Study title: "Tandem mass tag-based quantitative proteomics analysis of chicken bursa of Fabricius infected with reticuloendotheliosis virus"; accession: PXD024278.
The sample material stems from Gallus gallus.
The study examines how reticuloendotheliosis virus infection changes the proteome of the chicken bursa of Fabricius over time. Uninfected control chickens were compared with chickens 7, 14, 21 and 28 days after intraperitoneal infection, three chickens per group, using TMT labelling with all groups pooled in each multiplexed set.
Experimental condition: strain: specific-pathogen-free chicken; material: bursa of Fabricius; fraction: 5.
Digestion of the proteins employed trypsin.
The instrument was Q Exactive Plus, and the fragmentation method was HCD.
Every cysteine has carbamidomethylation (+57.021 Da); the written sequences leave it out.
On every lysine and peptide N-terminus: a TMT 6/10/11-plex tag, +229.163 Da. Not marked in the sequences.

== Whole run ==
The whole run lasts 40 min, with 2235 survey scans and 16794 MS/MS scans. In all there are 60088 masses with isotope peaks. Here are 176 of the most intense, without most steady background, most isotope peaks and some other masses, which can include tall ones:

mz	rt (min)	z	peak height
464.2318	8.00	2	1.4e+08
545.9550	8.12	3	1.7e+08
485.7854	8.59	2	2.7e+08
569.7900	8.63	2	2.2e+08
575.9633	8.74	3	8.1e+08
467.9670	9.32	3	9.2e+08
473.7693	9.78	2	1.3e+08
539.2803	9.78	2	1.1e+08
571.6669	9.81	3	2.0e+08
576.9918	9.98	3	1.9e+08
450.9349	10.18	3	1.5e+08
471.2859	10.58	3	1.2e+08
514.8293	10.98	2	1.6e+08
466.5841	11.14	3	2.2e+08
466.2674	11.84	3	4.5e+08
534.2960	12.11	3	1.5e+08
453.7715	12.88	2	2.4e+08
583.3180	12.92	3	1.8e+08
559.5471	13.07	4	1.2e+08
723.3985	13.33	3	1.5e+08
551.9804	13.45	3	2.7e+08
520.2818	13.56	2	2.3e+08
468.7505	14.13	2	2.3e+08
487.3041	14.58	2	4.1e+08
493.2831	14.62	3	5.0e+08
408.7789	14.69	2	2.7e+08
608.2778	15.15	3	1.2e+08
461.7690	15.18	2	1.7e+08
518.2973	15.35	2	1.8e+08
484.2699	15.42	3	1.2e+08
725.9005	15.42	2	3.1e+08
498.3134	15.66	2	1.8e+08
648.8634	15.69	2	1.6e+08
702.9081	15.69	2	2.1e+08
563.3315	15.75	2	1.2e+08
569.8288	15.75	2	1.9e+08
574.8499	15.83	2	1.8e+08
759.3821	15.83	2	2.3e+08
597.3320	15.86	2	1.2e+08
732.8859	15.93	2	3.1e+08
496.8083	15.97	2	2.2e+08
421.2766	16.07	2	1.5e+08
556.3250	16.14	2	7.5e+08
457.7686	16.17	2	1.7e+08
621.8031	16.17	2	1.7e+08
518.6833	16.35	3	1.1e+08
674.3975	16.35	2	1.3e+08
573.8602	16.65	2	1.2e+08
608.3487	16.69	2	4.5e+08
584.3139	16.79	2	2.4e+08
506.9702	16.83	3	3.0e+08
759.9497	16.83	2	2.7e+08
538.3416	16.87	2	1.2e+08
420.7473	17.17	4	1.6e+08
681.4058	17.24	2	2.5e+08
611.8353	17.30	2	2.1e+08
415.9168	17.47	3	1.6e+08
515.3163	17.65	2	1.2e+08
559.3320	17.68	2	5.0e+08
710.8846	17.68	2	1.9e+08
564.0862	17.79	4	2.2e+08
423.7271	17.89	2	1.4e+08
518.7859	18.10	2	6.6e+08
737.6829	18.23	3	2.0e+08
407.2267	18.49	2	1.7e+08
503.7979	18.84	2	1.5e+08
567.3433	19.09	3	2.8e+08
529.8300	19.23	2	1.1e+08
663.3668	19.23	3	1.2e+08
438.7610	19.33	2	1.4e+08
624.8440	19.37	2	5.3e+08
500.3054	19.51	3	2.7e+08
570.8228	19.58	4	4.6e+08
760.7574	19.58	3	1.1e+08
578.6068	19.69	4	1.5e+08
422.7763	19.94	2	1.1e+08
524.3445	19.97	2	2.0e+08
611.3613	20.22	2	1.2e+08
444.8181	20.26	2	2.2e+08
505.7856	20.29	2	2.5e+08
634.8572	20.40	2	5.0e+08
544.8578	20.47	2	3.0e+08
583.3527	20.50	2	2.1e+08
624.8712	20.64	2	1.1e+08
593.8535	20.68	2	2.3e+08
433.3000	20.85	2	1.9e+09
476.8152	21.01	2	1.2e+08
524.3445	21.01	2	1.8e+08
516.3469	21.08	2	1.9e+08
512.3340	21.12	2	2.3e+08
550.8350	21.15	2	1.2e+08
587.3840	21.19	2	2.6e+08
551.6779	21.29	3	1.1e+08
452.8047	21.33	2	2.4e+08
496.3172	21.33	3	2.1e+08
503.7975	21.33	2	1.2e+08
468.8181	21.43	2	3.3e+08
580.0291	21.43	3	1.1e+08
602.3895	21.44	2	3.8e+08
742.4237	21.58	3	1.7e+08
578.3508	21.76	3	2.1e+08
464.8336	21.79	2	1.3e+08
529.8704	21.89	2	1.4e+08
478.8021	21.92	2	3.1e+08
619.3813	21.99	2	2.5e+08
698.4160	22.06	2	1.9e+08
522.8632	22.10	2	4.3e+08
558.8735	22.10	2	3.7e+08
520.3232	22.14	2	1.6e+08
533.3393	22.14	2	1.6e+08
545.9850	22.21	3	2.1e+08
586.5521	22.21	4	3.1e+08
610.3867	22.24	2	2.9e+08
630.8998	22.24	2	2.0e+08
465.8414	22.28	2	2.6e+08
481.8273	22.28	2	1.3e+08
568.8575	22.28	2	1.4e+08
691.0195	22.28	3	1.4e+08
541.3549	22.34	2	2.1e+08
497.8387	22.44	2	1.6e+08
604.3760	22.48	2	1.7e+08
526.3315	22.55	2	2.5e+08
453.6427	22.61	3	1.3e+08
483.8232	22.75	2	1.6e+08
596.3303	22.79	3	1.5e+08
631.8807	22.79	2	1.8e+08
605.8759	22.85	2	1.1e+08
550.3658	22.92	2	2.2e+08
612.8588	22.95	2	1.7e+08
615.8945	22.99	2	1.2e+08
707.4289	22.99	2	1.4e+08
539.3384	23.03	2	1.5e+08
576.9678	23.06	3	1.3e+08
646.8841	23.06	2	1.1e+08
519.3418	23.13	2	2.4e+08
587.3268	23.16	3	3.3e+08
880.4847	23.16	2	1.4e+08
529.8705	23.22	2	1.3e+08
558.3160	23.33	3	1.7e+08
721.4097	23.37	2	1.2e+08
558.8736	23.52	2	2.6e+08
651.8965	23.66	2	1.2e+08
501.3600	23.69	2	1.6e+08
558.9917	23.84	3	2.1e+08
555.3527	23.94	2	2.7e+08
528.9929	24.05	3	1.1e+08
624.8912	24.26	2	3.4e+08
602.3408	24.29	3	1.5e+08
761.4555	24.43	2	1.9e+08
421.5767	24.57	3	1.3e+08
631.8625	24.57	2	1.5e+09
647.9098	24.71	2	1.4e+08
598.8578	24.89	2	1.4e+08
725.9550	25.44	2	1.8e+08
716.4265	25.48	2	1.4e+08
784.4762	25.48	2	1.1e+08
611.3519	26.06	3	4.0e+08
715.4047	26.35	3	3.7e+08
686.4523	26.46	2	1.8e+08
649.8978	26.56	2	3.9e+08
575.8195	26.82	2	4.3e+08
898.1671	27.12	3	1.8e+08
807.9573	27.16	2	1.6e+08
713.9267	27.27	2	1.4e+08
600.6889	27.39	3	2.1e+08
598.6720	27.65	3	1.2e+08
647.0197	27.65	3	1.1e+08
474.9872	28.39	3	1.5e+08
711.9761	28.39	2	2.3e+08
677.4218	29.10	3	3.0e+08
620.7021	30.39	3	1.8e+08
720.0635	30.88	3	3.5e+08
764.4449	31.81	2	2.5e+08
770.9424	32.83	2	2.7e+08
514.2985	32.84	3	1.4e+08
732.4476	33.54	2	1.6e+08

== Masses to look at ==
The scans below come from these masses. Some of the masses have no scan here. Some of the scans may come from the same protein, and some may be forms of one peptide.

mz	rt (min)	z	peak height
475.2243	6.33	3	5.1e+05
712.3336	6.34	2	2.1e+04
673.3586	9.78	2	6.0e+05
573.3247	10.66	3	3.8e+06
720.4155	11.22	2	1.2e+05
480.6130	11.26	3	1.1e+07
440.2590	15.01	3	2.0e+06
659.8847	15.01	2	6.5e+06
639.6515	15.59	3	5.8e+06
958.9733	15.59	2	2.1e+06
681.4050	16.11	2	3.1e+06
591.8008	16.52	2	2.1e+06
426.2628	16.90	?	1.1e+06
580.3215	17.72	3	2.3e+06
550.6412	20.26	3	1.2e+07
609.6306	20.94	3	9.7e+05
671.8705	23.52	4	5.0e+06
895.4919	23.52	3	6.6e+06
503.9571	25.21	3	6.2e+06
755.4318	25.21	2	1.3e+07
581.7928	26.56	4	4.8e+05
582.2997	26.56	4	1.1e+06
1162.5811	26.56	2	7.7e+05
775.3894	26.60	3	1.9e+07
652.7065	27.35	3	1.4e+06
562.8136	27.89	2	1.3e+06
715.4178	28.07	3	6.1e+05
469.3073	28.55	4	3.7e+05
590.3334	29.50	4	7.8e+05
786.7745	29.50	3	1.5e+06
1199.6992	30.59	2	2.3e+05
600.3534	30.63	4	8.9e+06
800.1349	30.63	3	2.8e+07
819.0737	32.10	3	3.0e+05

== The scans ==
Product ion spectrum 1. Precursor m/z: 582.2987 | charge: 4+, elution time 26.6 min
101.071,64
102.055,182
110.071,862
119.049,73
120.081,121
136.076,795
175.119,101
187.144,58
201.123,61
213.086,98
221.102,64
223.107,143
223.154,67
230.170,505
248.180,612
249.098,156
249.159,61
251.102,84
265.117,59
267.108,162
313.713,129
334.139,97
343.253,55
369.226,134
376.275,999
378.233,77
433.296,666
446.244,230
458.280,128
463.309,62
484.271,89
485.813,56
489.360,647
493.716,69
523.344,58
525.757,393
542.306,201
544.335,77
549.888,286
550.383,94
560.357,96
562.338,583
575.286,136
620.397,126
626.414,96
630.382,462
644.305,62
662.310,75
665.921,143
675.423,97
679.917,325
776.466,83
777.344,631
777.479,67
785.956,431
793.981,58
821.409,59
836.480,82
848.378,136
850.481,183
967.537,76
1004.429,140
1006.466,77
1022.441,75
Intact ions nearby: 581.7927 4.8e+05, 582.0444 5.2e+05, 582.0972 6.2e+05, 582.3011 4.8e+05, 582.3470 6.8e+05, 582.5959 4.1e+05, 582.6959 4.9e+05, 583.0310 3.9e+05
Peak identities:
376.28	y1
433.30	y2
562.34	y3
675.42	y4
776.47	y5
446.24	b2
575.29	b3
777.34	b5
848.38	b6
1022.44	b8
644.31	b4-H2O
1004.43	b8-H2O
102.06	Imm-E
136.08	Imm-Y
230.17	cleaved tag
Putative peptide: TDESDASSYISYTIEGK isolated at M+2
How sure: fairly high, 90%
Source protein: Basigin (BSG, P17790)

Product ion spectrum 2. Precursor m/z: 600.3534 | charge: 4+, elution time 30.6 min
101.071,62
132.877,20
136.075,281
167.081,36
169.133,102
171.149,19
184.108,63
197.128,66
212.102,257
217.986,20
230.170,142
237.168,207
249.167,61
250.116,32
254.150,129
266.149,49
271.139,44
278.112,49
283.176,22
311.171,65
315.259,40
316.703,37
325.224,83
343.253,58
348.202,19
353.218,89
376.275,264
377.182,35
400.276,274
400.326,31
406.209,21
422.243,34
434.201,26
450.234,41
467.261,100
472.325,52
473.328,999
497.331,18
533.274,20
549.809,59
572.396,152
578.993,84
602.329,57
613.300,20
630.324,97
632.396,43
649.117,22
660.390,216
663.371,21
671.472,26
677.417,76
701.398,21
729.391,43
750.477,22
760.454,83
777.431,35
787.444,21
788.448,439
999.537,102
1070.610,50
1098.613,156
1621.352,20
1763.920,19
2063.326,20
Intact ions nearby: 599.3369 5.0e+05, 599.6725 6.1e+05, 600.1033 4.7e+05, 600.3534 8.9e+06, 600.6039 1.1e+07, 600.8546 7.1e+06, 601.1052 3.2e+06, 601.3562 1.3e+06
Peak identities:
376.28	y1
473.33	y2
237.17	y2^2
572.40	y3
343.25	b1
400.28	b2
497.33	b3
660.39	b4
788.45	b5
999.54	b7
1098.61	b8
315.26	a1
632.40	a4
760.45	a5
1070.61	a8
169.13	int. VP-CO
184.11	int. PN-CO
197.13	int. VP
212.10	int. PN
250.12	int. NY-CO
254.15	int. PVG
271.14	int. GVN
278.11	int. NY
311.17	int. PNV
353.22	int. VPVG
377.18	int. VNY
434.20	int. GVNY
467.26	int. PVGVN
630.32	int. PVGVNY
101.07	Imm-Q
136.08	Imm-Y
230.17	cleaved tag
Putative peptide: IGPYQPNVPVGVNYVVPK
How sure: high, 99%
Source protein: Matrin-3 (MATR3, A0A8V0XTL6)

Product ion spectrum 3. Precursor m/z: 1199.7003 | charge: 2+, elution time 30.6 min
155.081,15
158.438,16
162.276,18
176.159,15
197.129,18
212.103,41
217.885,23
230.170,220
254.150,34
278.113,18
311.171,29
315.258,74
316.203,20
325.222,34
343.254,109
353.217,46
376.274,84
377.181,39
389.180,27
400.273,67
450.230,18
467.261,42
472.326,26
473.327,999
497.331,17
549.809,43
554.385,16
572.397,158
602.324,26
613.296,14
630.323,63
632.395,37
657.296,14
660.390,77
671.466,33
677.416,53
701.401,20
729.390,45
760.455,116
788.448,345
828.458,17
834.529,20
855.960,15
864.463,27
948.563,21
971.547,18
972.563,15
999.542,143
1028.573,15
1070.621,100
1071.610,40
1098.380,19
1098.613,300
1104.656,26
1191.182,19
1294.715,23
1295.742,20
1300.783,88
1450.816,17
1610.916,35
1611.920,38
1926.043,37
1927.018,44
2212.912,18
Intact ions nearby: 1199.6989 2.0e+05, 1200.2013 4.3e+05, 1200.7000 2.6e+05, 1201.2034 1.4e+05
Same neutral mass as scan 2, in a different charge state and at about the same time. Recurring here: that scan's b3, b4, b5, b7, b8, y1, y2 and y3.
Peak identities:
376.27	y1
473.33	y2
572.40	y3
671.47	y4
834.53	y5
948.56	y6
1104.66	y8
1300.78	y10
1610.92	y13
1028.57	y17^2
343.25	b1
400.27	b2
497.33	b3
660.39	b4
788.45	b5
999.54	b7
1098.61	b8
1294.72	b10
1450.82	b12
1926.04	b16
554.39	y3-H2O
315.26	a1
632.40	a4
760.46	a5
971.55	a7
1070.62	a8
1191.18	prec-NH3^2
155.08	int. GP
197.13	int. VP
212.10	int. PN
254.15	int. PVG
278.11	int. NY
311.17	int. PNV
353.22	int. VPVG
377.18	int. VNY
389.18	int. PYQ
467.26	int. PVGVN
630.32	int. PVGVNY
230.17	cleaved tag
1611.92	y13+i
Putative peptide: IGPYQPNVPVGVNYVVPK
How sure: high, 99%
Source protein: Matrin-3 (MATR3, A0A8V0XTL6)

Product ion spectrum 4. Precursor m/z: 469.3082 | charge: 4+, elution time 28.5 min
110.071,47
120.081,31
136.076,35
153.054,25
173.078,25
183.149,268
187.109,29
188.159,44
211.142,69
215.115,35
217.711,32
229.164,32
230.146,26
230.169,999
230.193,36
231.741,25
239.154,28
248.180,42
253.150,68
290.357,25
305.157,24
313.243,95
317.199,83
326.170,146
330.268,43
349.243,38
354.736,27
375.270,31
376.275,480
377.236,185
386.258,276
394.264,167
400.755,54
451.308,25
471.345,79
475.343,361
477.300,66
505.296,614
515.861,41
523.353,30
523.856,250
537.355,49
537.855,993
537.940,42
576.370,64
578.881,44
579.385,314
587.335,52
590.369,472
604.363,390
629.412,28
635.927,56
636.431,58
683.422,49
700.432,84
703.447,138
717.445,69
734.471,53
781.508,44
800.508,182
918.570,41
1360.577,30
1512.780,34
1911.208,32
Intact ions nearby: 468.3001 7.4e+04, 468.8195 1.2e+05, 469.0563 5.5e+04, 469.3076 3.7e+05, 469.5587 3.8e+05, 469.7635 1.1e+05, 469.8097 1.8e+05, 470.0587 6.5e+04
Peak identities:
376.28	y1
475.34	y2
590.37	y3
703.45	y4
800.51	y5
400.76	y5^2
579.39	y6^2
635.93	y7^2
377.24	b1
505.30	b2
604.36	b3
717.45	b4
537.86	b5^2
700.43	b8^2
587.34	b3-NH3
349.24	a1
477.30	a2
576.37	a3
183.15	int. PL-CO
211.14	int. PL
326.17	int. PLD
471.35	int. LK
683.42	int. KPLD
120.08	Imm-F
230.17	cleaved tag
636.43	y7^2+i
Putative peptide: FQVLKPLDVK
How sure: high, 99%
Source protein: Trafficking protein particle complex subunit 13 (TRAPPC13, A0A8V0YM10)

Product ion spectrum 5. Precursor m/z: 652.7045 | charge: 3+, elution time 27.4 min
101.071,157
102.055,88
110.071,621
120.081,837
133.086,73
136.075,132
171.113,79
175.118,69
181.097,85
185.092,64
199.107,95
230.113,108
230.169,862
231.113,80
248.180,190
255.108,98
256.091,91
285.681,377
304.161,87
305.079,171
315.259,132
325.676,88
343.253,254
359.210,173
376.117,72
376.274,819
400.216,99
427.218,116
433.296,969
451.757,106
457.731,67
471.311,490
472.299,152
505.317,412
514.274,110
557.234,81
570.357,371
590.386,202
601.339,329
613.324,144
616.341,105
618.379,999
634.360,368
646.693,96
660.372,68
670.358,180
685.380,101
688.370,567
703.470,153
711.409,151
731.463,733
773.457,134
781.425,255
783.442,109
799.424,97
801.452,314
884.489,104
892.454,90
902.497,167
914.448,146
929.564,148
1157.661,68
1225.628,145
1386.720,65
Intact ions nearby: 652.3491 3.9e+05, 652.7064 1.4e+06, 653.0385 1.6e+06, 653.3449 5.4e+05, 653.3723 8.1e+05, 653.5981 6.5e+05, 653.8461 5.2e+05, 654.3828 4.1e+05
Peak identities:
376.27	y1
433.30	y2
570.36	y3
285.68	y3^2
685.38	y4
799.42	y5
400.22	y5^2
914.45	y6
457.73	y6^2
514.27	y7^2
1225.63	y9
613.32	y9^2
343.25	b1
471.31	b2
618.38	b3
731.46	b4
929.56	b6
1157.66	b8
315.26	a1
590.39	a3
703.47	a4
646.69	prec-H2O^3
171.11	int. PT-CO
181.10	int. PT-H2O
199.11	int. PT
427.22	int. PTLD
101.07	Imm-Q
110.07	Imm-H
120.08	Imm-F
230.17	cleaved tag
Putative peptide: IQFIPTLDNDHGK
How sure: high, 99%
Source protein: Ubiquitin carboxyl-terminal hydrolase CYLD (LOC420294, A0A8V0Y2H4)

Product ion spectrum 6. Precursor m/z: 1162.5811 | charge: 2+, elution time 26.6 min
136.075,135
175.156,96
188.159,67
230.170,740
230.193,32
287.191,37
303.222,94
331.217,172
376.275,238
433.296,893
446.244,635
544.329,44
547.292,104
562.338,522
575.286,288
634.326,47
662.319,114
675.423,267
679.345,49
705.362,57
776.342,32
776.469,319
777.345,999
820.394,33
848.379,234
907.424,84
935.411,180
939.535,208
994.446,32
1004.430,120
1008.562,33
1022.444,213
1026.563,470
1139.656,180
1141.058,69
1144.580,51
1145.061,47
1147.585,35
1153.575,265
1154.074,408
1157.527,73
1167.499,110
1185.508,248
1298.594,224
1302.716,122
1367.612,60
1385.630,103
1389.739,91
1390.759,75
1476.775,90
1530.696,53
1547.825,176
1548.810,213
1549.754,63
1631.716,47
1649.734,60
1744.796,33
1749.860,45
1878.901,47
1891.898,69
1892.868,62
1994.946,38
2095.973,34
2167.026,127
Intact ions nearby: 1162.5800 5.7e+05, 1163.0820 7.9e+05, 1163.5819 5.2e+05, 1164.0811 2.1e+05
Peak identities:
376.28	y1
433.30	y2
562.34	y3
675.42	y4
776.47	y5
939.54	y6
1026.56	y7
1139.66	y8
1302.72	y9
1389.74	y10
1476.78	y11
1547.83	y12
1749.86	y14
1878.90	y15
331.22	b1
446.24	b2
575.29	b3
662.32	b4
777.35	b5
848.38	b6
935.41	b7
1022.44	b8
1185.51	b9
1298.59	b10
1385.63	b11
1649.73	b13
544.33	y3-H2O
1008.56	y7-H2O
1004.43	b8-H2O
1167.50	b9-H2O
1367.61	b11-H2O
1631.72	b13-H2O
1744.80	b14-H2O
303.22	a1
547.29	a3
634.33	a4
907.42	a7
994.45	a8
1153.58	prec-H2O^2
1154.07	prec-NH3^2
136.08	Imm-Y
230.17	cleaved tag
Putative peptide: TDESDASSYISYTIEGK
How sure: high, 99%
Source protein: Basigin (BSG, P17790)

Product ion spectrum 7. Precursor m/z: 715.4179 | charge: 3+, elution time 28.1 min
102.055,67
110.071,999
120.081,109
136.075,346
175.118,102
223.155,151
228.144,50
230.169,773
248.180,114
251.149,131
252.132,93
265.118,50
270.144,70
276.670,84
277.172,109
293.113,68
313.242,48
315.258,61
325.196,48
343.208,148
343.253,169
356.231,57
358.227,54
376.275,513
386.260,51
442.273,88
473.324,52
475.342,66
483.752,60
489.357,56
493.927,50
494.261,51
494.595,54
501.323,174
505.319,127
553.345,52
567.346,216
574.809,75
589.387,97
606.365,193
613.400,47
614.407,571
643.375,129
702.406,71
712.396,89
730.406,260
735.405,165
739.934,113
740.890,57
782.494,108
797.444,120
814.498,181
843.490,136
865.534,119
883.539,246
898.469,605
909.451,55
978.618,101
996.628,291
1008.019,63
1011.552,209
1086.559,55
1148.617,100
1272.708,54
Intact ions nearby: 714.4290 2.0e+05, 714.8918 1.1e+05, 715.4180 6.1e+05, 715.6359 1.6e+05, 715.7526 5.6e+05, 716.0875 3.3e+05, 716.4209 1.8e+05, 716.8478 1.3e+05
Peak identities:
376.28	y1
505.32	y2
606.37	y3
735.41	y4
898.47	y5
1011.55	y6
1148.62	y7
574.81	y7^2
343.25	b1
501.32	b3
614.41	b4
782.49	b6
883.54	b7
996.63	b8
567.35	b9^2
865.53	b7-H2O
978.62	b8-H2O
315.26	a1
473.32	a3
223.16	int. IH-CO
251.15	int. IH
252.13	int. PAT-H2O
265.12	int. YE-CO
270.14	int. PAT
293.11	int. YE
102.06	Imm-E
110.07	Imm-H
136.08	Imm-Y
230.17	cleaved tag
Putative peptide: ISAIPATIHIYETEK
How sure: high, 99%
Source protein: Glycylpeptide N-tetradecanoyltransferase (NMT1, A0A1L1RKT0)

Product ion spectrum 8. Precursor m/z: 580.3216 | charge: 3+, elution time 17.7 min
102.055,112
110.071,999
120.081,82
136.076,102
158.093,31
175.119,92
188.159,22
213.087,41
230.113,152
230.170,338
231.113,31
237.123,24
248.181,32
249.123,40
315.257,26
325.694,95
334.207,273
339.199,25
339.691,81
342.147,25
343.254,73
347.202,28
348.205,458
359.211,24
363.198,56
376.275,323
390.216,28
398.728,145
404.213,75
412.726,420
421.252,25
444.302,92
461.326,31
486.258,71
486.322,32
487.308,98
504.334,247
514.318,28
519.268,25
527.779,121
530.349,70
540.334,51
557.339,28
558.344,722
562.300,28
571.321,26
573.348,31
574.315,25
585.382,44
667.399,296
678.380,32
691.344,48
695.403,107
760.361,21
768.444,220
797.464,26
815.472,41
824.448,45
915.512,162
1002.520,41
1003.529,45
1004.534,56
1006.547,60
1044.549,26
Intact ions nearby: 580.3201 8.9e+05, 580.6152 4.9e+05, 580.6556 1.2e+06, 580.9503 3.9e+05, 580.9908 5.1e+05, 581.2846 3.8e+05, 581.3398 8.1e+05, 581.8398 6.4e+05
Peak identities:
376.28	y1
504.33	y2
667.40	y3
768.44	y4
915.51	y5
1044.55	y6
343.25	b1
444.30	b2
558.34	b3
695.40	b4
348.21	b4^2
824.45	b5
412.73	b5^2
486.26	b6^2
486.32	y2-H2O
487.31	y2-NH3
540.33	b3-H2O
678.38	b4-NH3
339.20	b4-H2O^2
339.69	b4-NH3^2
404.21	b5-NH3^2
527.78	b7-H2O^2
315.26	a1
530.35	a3
574.32	prec-H2O^3
231.11	int. FT-H2O
249.12	int. FT
102.06	Imm-E
110.07	Imm-H
120.08	Imm-F
136.08	Imm-Y
230.17	cleaved tag
Putative peptide: LTNHEFTYQK
How sure: high, 99%
Source protein: Ras GTPase-activating protein 3 (RASA3, A0A8V0YNK5)

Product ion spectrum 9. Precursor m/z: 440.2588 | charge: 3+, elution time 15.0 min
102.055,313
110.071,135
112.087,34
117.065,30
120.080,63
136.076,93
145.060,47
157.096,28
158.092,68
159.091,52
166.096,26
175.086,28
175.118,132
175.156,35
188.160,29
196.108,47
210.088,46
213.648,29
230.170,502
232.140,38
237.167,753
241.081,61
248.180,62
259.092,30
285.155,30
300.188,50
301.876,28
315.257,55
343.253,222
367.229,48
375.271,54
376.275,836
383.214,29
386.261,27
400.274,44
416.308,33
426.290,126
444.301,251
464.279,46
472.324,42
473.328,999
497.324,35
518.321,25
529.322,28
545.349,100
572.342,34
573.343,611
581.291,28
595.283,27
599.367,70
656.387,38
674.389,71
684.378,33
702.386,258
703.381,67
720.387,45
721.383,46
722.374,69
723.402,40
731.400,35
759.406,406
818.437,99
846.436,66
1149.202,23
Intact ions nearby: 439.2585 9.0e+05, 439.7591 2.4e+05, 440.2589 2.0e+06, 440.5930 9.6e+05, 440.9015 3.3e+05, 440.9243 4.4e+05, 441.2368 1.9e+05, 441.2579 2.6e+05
Peak identities:
376.28	y1
473.33	y2
237.17	y2^2
343.25	b1
444.30	b2
573.34	b3
702.39	b4
759.41	b5
846.44	b6
599.37	y4-H2O
300.19	y4-H2O^2
426.29	b2-H2O
684.38	b4-H2O
315.26	a1
416.31	a2
545.35	a3
674.39	a4
117.07	int. GS-CO
145.06	int. GS
241.08	int. EE-H2O
259.09	int. EE
102.06	Imm-E
230.17	cleaved tag
Putative peptide: LTEEGSPK
How sure: high, 99%
Source protein: Protein sel-1 homolog 1 (SEL1L, A0A8V0XTH6)

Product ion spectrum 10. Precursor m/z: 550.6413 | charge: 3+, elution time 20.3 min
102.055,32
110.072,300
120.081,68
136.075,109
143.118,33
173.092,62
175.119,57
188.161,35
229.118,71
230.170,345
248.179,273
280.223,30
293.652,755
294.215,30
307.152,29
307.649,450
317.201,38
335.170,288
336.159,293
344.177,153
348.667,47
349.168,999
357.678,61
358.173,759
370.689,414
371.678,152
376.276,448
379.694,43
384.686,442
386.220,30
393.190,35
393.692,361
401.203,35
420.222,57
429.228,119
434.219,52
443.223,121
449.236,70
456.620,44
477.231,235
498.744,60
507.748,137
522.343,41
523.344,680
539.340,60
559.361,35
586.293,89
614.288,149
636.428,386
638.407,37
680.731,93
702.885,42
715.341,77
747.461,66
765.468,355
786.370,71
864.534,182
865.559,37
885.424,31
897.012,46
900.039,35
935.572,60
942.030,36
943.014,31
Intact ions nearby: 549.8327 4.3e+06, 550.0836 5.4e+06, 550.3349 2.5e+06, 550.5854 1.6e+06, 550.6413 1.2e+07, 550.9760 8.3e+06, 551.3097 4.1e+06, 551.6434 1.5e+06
Peak identities:
376.28	y1
523.34	y2
636.43	y3
765.47	y4
864.53	y5
935.57	y6
317.20	b1
477.23	b2
614.29	b3
307.65	b3^2
715.34	b4
358.17	b4^2
786.37	b5
393.69	b5^2
443.22	b6^2
507.75	b7^2
747.46	y4-H2O
349.17	b4-H2O^2
384.69	b5-H2O^2
434.22	b6-H2O^2
498.74	b7-H2O^2
449.24	a2
586.29	a3
173.09	int. TA
229.12	int. VE
401.20	int. TAVE
102.06	Imm-E
110.07	Imm-H
120.08	Imm-F
230.17	cleaved tag
Putative peptide: SCHTAVELFK
How sure: high, 99%
Source protein: Protein sel-1 homolog 1 (SEL1L, A0A8V0XTH6)

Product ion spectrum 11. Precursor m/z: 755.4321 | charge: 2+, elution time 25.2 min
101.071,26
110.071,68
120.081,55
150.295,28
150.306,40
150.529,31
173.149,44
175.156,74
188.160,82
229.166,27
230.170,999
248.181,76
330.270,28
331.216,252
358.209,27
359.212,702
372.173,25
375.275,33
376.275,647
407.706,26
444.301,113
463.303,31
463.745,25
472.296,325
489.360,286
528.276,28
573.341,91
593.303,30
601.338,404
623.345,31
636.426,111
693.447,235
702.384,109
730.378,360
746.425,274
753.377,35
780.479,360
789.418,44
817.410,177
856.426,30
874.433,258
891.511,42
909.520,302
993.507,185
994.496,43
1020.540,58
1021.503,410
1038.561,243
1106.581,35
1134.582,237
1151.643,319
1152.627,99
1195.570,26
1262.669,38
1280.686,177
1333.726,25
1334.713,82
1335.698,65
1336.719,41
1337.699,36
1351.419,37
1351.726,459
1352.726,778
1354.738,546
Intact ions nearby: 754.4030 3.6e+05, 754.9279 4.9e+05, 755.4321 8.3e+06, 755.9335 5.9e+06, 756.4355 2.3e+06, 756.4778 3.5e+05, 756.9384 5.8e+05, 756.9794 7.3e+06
Peak identities:
376.28	y1
489.36	y2
636.43	y3
693.45	y4
780.48	y5
909.52	y6
1038.56	y7
1151.64	y8
359.21	b1
472.30	b2
601.34	b3
730.38	b4
817.41	b5
874.43	b6
1021.50	b7
1134.58	b8
891.51	y6-H2O
856.43	b6-H2O
331.22	a1
444.30	a2
573.34	a3
702.38	a4
789.42	a5
993.51	a7
746.43	prec-H2O^2
372.17	int. LEE
120.08	Imm-F
230.17	cleaved tag
Putative peptide: ELEESGFLK
How sure: high, 99%
Source protein: L-gulonate 3-dehydrogenase (CRYL1, A0A8V0XPP8)

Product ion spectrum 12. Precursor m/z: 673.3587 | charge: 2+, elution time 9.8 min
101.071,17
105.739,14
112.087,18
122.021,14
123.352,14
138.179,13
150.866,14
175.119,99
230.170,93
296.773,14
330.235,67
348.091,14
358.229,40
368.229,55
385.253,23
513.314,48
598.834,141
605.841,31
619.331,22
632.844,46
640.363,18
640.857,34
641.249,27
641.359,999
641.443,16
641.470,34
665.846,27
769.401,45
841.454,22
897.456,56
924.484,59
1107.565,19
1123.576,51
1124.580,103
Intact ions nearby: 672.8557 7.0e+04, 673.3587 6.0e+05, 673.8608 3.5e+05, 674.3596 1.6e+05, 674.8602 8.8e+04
Peak identities:
175.12	y1
385.25	y3
513.31	y4
841.45	y7
358.23	b1
368.23	y3-NH3
640.36	b4-CH4SO
769.40	b5-CH4SO
330.24	a1
641.36	prec-CH4SO^2
101.07	Imm-Q
112.09	Imm-R-NH3
230.17	cleaved tag
Putative peptide: QM(ox)AQEQPLR
How sure: high, 99%
Source protein: [histone H3]-lysine(9) N-methyltransferase (EHMT1, A0A3Q2U3H4)

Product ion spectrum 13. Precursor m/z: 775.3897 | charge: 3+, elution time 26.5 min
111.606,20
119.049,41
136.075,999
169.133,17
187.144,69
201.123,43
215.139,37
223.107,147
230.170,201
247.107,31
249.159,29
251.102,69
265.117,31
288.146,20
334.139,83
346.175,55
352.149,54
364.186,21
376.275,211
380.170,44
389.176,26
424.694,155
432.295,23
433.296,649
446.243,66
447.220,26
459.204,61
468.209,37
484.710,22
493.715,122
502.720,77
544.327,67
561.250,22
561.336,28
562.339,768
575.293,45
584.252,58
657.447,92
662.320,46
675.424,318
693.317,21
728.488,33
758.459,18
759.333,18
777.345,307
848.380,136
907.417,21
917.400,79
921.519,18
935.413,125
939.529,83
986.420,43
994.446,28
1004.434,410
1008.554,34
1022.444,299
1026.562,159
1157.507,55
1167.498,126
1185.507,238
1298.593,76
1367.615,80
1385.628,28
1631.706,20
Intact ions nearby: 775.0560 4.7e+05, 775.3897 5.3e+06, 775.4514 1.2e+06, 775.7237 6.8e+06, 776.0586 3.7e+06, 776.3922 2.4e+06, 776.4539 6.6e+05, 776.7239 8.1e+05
The same neutral mass as scan 6, in a different charge state and at about the same time. Recurring here: that scan's b10, b11, y1, y2, y3, y4, y6 and y7.
Peak identities:
376.28	y1
433.30	y2
562.34	y3
675.42	y4
939.53	y6
1026.56	y7
446.24	b2
662.32	b4
777.35	b5
848.38	b6
935.41	b7
1022.44	b8
1185.51	b9
1298.59	b10
1385.63	b11
544.33	y3-H2O
758.46	y5-H2O
921.52	y6-H2O
1008.55	y7-H2O
759.33	b5-H2O
917.40	b7-H2O
1004.43	b8-H2O
1167.50	b9-H2O
1367.62	b11-H2O
907.42	a7
994.45	a8
1157.51	a9
187.14	int. TI-CO
201.12	int. IS
215.14	int. TI
223.11	int. SY-CO
247.11	int. YT-H2O
251.10	int. SY
265.12	int. YT
334.14	int. SYT-H2O
346.18	int. SYI-H2O
352.15	int. SYT
364.19	int. SYI
136.08	Imm-Y
230.17	cleaved tag
Putative peptide: TDESDASSYISYTIEGK
How sure: high, 99%
Source protein: Basigin (BSG, P17790)

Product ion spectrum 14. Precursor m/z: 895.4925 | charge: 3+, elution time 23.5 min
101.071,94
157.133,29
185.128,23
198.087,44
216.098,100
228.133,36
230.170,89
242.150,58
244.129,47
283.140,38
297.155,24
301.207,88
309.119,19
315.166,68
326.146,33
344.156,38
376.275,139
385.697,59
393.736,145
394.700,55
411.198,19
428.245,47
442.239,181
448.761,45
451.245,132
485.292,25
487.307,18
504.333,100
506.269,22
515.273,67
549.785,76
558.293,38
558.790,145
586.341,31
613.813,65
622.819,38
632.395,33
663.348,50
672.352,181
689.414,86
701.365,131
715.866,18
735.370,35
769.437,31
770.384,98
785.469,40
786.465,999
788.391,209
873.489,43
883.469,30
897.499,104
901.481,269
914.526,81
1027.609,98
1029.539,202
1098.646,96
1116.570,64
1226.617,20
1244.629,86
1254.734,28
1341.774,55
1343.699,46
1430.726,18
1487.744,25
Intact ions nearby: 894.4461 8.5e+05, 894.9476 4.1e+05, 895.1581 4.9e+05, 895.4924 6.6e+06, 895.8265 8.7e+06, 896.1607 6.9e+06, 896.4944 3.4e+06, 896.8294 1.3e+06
Peak identities:
376.28	y1
504.33	y2
632.40	y3
689.41	y4
786.47	y5
393.74	y5^2
914.53	y6
1027.61	y7
1098.65	y8
1254.73	y10
1341.77	y11
301.21	b1
485.29	b3
586.34	b4
701.37	b5
788.39	b6
901.48	b7
1029.54	b8
1116.57	b9
1244.63	b10
1343.70	b11
1430.73	b12
1487.74	b13
487.31	y2-NH3
769.44	y5-NH3
897.50	y6-NH3
770.38	b6-H2O
883.47	b7-H2O
1226.62	b10-H2O
873.49	a7
157.13	int. AL-CO
185.13	int. AL
198.09	int. QS-H2O
216.10	int. QS
228.13	int. QV
242.15	int. LQ
244.13	int. VSG
283.14	int. QPG
297.16	int. SQV-H2O
315.17	int. SQV
326.15	int. QSQ-H2O
344.16	int. QSQ
411.20	int. QPGQ
101.07	Imm-Q
230.17	cleaved tag
Putative peptide: APSTDSLQSQVSGVALQPGQQK
How sure: high, 99%
Source protein: Sp1 transcription factor (SP1, A0A8V0ZX83)

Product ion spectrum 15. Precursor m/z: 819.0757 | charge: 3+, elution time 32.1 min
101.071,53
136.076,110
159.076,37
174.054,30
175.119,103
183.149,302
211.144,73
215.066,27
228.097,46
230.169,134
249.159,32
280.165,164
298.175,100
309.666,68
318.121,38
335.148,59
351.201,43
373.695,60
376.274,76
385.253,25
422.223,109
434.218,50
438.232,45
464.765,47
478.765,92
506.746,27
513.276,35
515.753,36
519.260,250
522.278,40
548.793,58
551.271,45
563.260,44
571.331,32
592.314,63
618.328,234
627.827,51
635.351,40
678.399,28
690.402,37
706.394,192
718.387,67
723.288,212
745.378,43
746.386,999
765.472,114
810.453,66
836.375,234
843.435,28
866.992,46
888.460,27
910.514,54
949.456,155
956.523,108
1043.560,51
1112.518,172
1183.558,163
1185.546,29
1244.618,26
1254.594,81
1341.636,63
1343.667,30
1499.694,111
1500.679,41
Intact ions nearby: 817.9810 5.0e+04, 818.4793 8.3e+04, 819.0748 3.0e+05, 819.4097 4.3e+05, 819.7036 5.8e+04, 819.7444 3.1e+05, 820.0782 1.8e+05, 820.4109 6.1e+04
Peak identities:
175.12	y1
335.15	y2
434.22	y3
563.26	y4
723.29	y5
836.38	y6
949.46	y7
1112.52	y8
1183.56	y9
1254.59	y10
1341.64	y11
1499.69	y13
519.26	b3
618.33	b4
746.39	b5
843.44	b6
956.52	b7
1043.56	b8
318.12	y2-NH3
718.39	a5
159.08	int. SA
183.15	int. PI-CO
211.14	int. PI
280.17	int. PIS-H2O
298.18	int. PIS
101.07	Imm-Q
136.08	Imm-Y
230.17	cleaved tag
Putative peptide: SSDVQPISASAAYILCEVCR
How sure: high, 99%
Source protein: a variant or close relative of Ras GTPase-activating protein 3 (RASA3, A0A8V0YNK5)

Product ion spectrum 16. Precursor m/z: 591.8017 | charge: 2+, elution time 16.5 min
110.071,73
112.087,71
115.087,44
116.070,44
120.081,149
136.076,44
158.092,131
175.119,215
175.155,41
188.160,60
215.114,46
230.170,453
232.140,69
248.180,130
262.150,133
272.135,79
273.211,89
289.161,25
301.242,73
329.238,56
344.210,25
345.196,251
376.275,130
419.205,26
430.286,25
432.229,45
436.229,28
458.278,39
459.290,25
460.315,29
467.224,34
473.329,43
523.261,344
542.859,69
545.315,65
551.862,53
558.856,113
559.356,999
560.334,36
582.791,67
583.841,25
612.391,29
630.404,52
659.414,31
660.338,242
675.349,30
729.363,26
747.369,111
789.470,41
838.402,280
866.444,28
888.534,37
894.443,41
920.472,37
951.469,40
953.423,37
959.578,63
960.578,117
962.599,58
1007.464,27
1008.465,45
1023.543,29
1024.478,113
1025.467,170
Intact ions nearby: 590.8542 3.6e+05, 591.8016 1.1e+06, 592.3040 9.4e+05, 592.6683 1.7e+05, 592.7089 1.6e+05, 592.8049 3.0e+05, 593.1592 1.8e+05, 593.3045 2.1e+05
Peak identities:
175.12	y1
232.14	y2
289.16	y3
436.23	y4
523.26	y5
838.40	y8
345.20	b1
432.23	b2
545.32	b3
660.34	b4
747.37	b5
894.44	b6
951.47	b7
158.09	y1-NH3
215.11	y2-NH3
272.14	y3-NH3
419.21	y4-NH3
729.36	b5-H2O
866.44	a6
582.79	prec-H2O^2
112.09	Imm-R-NH3
120.08	Imm-F
230.17	cleaved tag
Putative peptide: N(deam)SLDSFGGR
How sure: high, 99%
Source protein: DBIRD complex subunit ZNF326 (ZNF326, Q5ZJ02)

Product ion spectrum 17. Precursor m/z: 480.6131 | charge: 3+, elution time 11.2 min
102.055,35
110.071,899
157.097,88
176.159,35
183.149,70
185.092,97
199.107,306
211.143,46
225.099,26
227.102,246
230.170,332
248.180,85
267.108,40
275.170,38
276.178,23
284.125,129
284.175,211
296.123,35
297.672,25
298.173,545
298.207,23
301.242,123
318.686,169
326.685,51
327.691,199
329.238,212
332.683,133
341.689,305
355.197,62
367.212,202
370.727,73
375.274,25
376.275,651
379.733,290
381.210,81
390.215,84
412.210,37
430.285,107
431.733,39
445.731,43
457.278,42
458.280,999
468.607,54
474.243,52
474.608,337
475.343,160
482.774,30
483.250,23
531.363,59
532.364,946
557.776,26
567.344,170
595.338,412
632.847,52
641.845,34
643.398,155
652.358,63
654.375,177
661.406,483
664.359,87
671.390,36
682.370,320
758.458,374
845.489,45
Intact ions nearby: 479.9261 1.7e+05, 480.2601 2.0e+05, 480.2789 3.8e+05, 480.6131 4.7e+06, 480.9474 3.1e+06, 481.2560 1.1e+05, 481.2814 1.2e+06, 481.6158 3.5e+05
Peak identities:
376.28	y1
475.34	y2
532.36	y3
661.41	y4
758.46	y5
379.73	y5^2
845.49	y6
329.24	b1
458.28	b2
595.34	b3
298.17	b3^2
682.37	b4
341.69	b4^2
390.22	b5^2
483.25	b7^2
643.40	y4-H2O
370.73	y5-H2O^2
482.77	y7-H2O^2
664.36	b4-H2O
332.68	b4-H2O^2
381.21	b5-H2O^2
445.73	b6-H2O^2
474.24	b7-H2O^2
301.24	a1
430.29	a2
567.34	a3
654.38	a4
474.61	prec-H2O^3
157.10	int. GV
185.09	int. SP
199.11	int. PE-CO
225.10	int. HS
227.10	int. PE
267.11	int. EH
284.13	int. PEG
102.06	Imm-E
110.07	Imm-H
230.17	cleaved tag
Putative peptide: VEHSPEGVK
How sure: high, 99%
Source protein: Alpha-1,4 glucan phosphorylase (RCJMB04_2f16, Q5ZME4)

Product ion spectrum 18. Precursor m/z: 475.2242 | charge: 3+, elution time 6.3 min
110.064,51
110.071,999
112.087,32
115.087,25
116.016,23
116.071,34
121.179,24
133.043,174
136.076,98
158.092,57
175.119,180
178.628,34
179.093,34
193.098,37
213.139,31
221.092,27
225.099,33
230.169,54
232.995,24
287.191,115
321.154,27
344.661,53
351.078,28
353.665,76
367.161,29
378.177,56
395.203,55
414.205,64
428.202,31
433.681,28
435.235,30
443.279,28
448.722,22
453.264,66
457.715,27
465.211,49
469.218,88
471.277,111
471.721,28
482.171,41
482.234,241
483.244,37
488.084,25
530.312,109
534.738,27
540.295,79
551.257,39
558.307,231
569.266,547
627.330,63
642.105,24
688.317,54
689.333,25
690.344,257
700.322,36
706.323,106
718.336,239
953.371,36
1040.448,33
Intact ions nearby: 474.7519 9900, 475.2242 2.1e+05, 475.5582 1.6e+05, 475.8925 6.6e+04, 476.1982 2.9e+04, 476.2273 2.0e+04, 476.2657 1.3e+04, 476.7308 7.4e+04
Peak identities:
175.12	y1
395.20	y3
482.23	y4
569.27	y5
706.32	y6
353.67	y6^2
433.68	y7^2
287.19	b1
471.28	b3
558.31	b4
718.34	b5
428.20	b6^2
471.72	b7^2
158.09	y1-NH3
321.15	y2-NH3
378.18	y3-NH3
465.21	y4-NH3
551.26	y5-H2O
688.32	y6-H2O
344.66	y6-H2O^2
453.26	b3-H2O
540.30	b4-H2O
700.32	b5-H2O
534.74	b9-H2O^2
443.28	a3
530.31	a4
690.34	a5
469.22	prec-H2O^3
193.10	int. GY-CO
221.09	int. GY
225.10	int. HS
110.07	Imm-H
112.09	Imm-R-NH3
133.04	Imm-C(cam)
136.08	Imm-Y
230.17	cleaved tag
Putative peptide: GPSSCHSSGYR
How sure: high, 99%
Source protein: Zinc finger protein 185 with LIM domain (ZNF185, A0A8V0YIF5)

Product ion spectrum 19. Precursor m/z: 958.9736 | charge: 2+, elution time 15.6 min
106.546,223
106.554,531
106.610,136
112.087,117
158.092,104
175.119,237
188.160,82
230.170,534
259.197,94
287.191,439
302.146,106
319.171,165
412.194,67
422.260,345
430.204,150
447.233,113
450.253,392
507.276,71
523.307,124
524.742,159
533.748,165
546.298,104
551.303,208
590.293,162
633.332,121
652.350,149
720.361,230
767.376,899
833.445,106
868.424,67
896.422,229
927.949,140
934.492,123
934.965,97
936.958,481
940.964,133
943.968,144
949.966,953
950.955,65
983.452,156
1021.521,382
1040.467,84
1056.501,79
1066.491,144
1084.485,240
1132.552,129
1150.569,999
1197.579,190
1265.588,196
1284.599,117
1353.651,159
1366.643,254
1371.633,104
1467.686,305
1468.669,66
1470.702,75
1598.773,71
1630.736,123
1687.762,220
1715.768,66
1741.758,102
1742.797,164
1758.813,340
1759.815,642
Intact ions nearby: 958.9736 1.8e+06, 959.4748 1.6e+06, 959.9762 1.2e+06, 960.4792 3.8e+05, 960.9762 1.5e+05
Peak identities:
175.12	y1
319.17	y3
447.23	y4
546.30	y5
633.33	y6
720.36	y7
833.45	y8
934.49	y9
1021.52	y10
1150.57	y11
1265.59	y12
1366.64	y13
1467.69	y14
1630.74	y15
287.19	b1
450.25	b2
551.30	b3
652.35	b4
767.38	b5
896.42	b6
983.45	b7
1084.49	b8
1197.58	b9
1284.60	b10
1371.63	b11
1470.70	b12
1598.77	b13
1742.80	b15
158.09	y1-NH3
302.15	y3-NH3
430.20	y4-NH3
1132.55	y11-H2O
1066.49	b8-H2O
1353.65	b11-H2O
259.20	a1
422.26	a2
523.31	a3
868.42	a6
1056.50	a8
949.97	prec-H2O^2
112.09	Imm-R-NH3
230.17	cleaved tag
Putative peptide: GYTTDESTLSSVQGSR
How sure: high, 99%
Source protein: FMR1 autosomal homolog 1 (FXR1, A0A8V0YXD7)

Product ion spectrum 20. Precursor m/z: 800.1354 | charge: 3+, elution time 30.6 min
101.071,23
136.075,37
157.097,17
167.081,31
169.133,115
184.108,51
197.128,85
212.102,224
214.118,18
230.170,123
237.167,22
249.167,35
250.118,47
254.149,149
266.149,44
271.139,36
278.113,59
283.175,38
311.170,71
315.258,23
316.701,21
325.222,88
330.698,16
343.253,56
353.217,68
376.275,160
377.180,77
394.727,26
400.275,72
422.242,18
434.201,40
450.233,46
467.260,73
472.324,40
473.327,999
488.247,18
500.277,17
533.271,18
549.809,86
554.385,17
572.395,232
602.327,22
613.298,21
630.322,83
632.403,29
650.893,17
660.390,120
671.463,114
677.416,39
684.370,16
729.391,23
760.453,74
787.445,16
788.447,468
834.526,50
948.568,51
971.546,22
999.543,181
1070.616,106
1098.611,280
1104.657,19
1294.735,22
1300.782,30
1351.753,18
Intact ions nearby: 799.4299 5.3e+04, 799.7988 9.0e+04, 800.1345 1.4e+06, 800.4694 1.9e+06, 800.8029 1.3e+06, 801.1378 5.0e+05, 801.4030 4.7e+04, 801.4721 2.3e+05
The same neutral mass as scan 2, in a different charge state and at about the same time. Shared peaks include that scan's b4, b5, b7, b8, y1, y2, y2^2 and y3.
Peak identities:
376.28	y1
473.33	y2
237.17	y2^2
572.40	y3
671.46	y4
834.53	y5
948.57	y6
1104.66	y8
1300.78	y10
650.89	y10^2
343.25	b1
400.28	b2
660.39	b4
788.45	b5
999.54	b7
1098.61	b8
1294.74	b10
1351.75	b11
554.39	y3-H2O
315.26	a1
760.45	a5
971.55	a7
1070.62	a8
157.10	int. VG
169.13	int. VP-CO
184.11	int. PN-CO
197.13	int. VP
212.10	int. PN
214.12	int. NV
250.12	int. NY-CO
254.15	int. PVG
271.14	int. GVN
278.11	int. NY
311.17	int. PNV
353.22	int. VPVG
377.18	int. VNY
434.20	int. GVNY
467.26	int. PVGVN
630.32	int. PVGVNY
101.07	Imm-Q
136.08	Imm-Y
230.17	cleaved tag
Putative peptide: IGPYQPNVPVGVNYVVPK
How sure: high, 99%
Source protein: Matrin-3 (MATR3, A0A8V0XTL6)

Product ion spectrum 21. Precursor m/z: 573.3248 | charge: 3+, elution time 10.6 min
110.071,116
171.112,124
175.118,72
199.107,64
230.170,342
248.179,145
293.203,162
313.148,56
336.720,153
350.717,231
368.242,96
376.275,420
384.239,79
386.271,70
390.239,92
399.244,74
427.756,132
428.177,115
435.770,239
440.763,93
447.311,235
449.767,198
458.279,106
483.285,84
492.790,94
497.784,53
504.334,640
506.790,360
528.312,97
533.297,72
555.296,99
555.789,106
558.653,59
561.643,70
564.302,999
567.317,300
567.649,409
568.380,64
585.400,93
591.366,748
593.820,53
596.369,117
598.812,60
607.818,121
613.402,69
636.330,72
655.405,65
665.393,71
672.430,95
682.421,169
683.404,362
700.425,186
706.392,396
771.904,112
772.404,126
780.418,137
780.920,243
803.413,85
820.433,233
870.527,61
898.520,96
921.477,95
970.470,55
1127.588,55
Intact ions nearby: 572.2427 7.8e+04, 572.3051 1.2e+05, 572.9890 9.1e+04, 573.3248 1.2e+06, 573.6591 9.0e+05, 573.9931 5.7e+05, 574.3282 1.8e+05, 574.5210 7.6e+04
Peak identities:
376.28	y1
447.31	y2
504.33	y3
591.37	y4
706.39	y5
820.43	y6
921.48	y7
386.27	b1
613.40	b4
700.43	b5
350.72	b5^2
399.24	b6^2
898.52	b7
449.77	b7^2
506.79	b8^2
1127.59	b9
564.30	b9^2
607.82	b10^2
636.33	b11^2
803.41	y6-NH3
483.29	b3-NH3
596.37	b4-NH3
682.42	b5-H2O
683.40	b5-NH3
390.24	b6-H2O^2
440.76	b7-H2O^2
497.78	b8-H2O^2
555.30	b9-H2O^2
555.79	b9-NH3^2
598.81	b10-H2O^2
585.40	a4
672.43	a5
567.32	prec-H2O^3
567.65	prec-NH3^3
171.11	int. GL
199.11	int. PT
313.15	int. PTN
428.18	int. PTND
230.17	cleaved tag
Putative peptide: RGGLSPTNDSGAK
How sure: high, 99%
Source protein: Glycylpeptide N-tetradecanoyltransferase (NMT1, A0A1L1RKT0)

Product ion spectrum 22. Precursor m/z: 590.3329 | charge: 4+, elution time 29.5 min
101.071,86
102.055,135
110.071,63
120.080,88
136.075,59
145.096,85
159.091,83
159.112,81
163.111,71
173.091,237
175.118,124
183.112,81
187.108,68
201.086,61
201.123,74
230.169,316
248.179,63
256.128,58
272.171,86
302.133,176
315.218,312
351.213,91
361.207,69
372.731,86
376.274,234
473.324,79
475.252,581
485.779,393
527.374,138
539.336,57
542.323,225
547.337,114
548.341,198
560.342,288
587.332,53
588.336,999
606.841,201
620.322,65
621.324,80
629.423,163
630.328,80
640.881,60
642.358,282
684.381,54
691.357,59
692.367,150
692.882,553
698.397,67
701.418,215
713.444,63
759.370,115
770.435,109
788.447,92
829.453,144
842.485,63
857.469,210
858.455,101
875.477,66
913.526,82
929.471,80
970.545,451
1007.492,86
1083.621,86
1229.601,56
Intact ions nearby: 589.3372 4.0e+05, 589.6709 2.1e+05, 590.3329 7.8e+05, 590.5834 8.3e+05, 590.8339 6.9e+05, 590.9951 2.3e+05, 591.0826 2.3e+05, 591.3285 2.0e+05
Peak identities:
175.12	y1
272.17	y2
629.42	y3
315.22	y3^2
372.73	y4^2
970.55	y6
485.78	y6^2
1083.62	y7
542.32	y7^2
606.84	y8^2
642.36	y9^2
692.88	y10^2
829.45	y13^2
361.21	b1
475.25	b2
588.34	b3
701.42	b4
788.45	b5
875.48	b6
770.44	b5-H2O
857.47	b6-H2O
858.46	b6-NH3
560.34	a3
145.10	int. TA-CO
159.11	int. SV-CO
173.09	int. TA
183.11	int. IS-H2O
187.11	int. SV
201.09	int. AE
201.12	int. IS
302.13	int. TAE
102.06	Imm-E
230.17	cleaved tag
Putative peptide: MNLISSVTAELPEDKPR
How sure: high, 99%
Source protein: Queuine tRNA-ribosyltransferase accessory subunit 2 (QTRT2, Q5ZM96)

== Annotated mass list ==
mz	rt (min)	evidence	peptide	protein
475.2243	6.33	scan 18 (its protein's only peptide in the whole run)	GPSSCHSSGYR	ZNF185 (rests on one peptide)
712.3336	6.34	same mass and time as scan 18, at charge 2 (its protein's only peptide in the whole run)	GPSSCHSSGYR	ZNF185 (rests on one peptide)
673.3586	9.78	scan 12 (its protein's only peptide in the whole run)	QM(ox)AQEQPLR	EHMT1 (rests on one peptide)
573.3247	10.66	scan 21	RGGLSPTNDSGAK	NMT1
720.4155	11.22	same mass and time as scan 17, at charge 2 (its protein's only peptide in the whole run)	VEHSPEGVK	Alpha-1,4 glucan phosphorylase (Q5ZME4) (rests on one peptide)
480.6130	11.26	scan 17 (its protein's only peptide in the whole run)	VEHSPEGVK	Alpha-1,4 glucan phosphorylase (Q5ZME4) (rests on one peptide)
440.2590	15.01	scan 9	LTEEGSPK	SEL1L
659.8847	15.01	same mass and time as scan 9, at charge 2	LTEEGSPK	SEL1L
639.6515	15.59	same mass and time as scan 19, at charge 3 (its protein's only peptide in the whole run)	GYTTDESTLSSVQGSR	FXR1 (rests on one peptide)
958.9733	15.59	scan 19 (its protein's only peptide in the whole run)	GYTTDESTLSSVQGSR	FXR1 (rests on one peptide)
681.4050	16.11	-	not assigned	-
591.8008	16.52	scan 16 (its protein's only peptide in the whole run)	N(deam)SLDSFGGR	ZNF326 (rests on one peptide)
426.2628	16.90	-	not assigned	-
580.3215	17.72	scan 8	LTNHEFTYQK	RASA3
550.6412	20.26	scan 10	SCHTAVELFK	SEL1L
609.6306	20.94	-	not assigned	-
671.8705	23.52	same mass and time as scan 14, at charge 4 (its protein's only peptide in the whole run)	APSTDSLQSQVSGVALQPGQQK	SP1 (rests on one peptide)
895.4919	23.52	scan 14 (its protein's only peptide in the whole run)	APSTDSLQSQVSGVALQPGQQK	SP1 (rests on one peptide)
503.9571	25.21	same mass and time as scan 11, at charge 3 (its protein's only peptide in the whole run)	ELEESGFLK	CRYL1 (rests on one peptide)
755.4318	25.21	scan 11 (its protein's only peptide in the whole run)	ELEESGFLK	CRYL1 (rests on one peptide)
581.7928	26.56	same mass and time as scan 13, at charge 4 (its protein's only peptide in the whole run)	TDESDASSYISYTIEGK	BSG (rests on one peptide)
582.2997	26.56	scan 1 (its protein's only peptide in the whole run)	TDESDASSYISYTIEGK isolated at M+2	BSG (rests on one peptide)
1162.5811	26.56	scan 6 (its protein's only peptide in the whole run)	TDESDASSYISYTIEGK	BSG (rests on one peptide)
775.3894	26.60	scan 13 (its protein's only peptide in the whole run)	TDESDASSYISYTIEGK	BSG (rests on one peptide)
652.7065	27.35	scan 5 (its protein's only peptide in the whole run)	IQFIPTLDNDHGK	Ubiquitin carboxyl-terminal hydrolase CYLD (A0A8V0Y2H4) (rests on one peptide)
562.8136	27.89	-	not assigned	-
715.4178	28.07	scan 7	ISAIPATIHIYETEK	NMT1
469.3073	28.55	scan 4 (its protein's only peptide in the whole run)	FQVLKPLDVK	TRAPPC13 (rests on one peptide)
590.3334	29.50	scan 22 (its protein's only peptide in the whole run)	MNLISSVTAELPEDKPR	QTRT2 (rests on one peptide)
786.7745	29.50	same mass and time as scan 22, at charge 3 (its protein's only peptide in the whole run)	MNLISSVTAELPEDKPR	QTRT2 (rests on one peptide)
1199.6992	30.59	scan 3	IGPYQPNVPVGVNYVVPK	MATR3
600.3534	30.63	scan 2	IGPYQPNVPVGVNYVVPK	MATR3
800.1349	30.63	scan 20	IGPYQPNVPVGVNYVVPK	MATR3
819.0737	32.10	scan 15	SSDVQPISASAAYILCEVCR	a variant or close relative of RASA3

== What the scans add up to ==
- Scans 7 and 21: 2 peptides of Glycylpeptide N-tetradecanoyltransferase (NMT1, A0A1L1RKT0). These scans cover residues 42-54 and 225-239 of its 495 residues.
- Scans 8 and 15: 2 peptides of Ras GTPase-activating protein 3 (RASA3, A0A8V0YNK5) or of its close relatives.
- Scans 9 and 10: 2 peptides of Protein sel-1 homolog 1 (SEL1L, A0A8V0XTH6). These scans cover residues 247-254 and 513-522 of its 768 residues.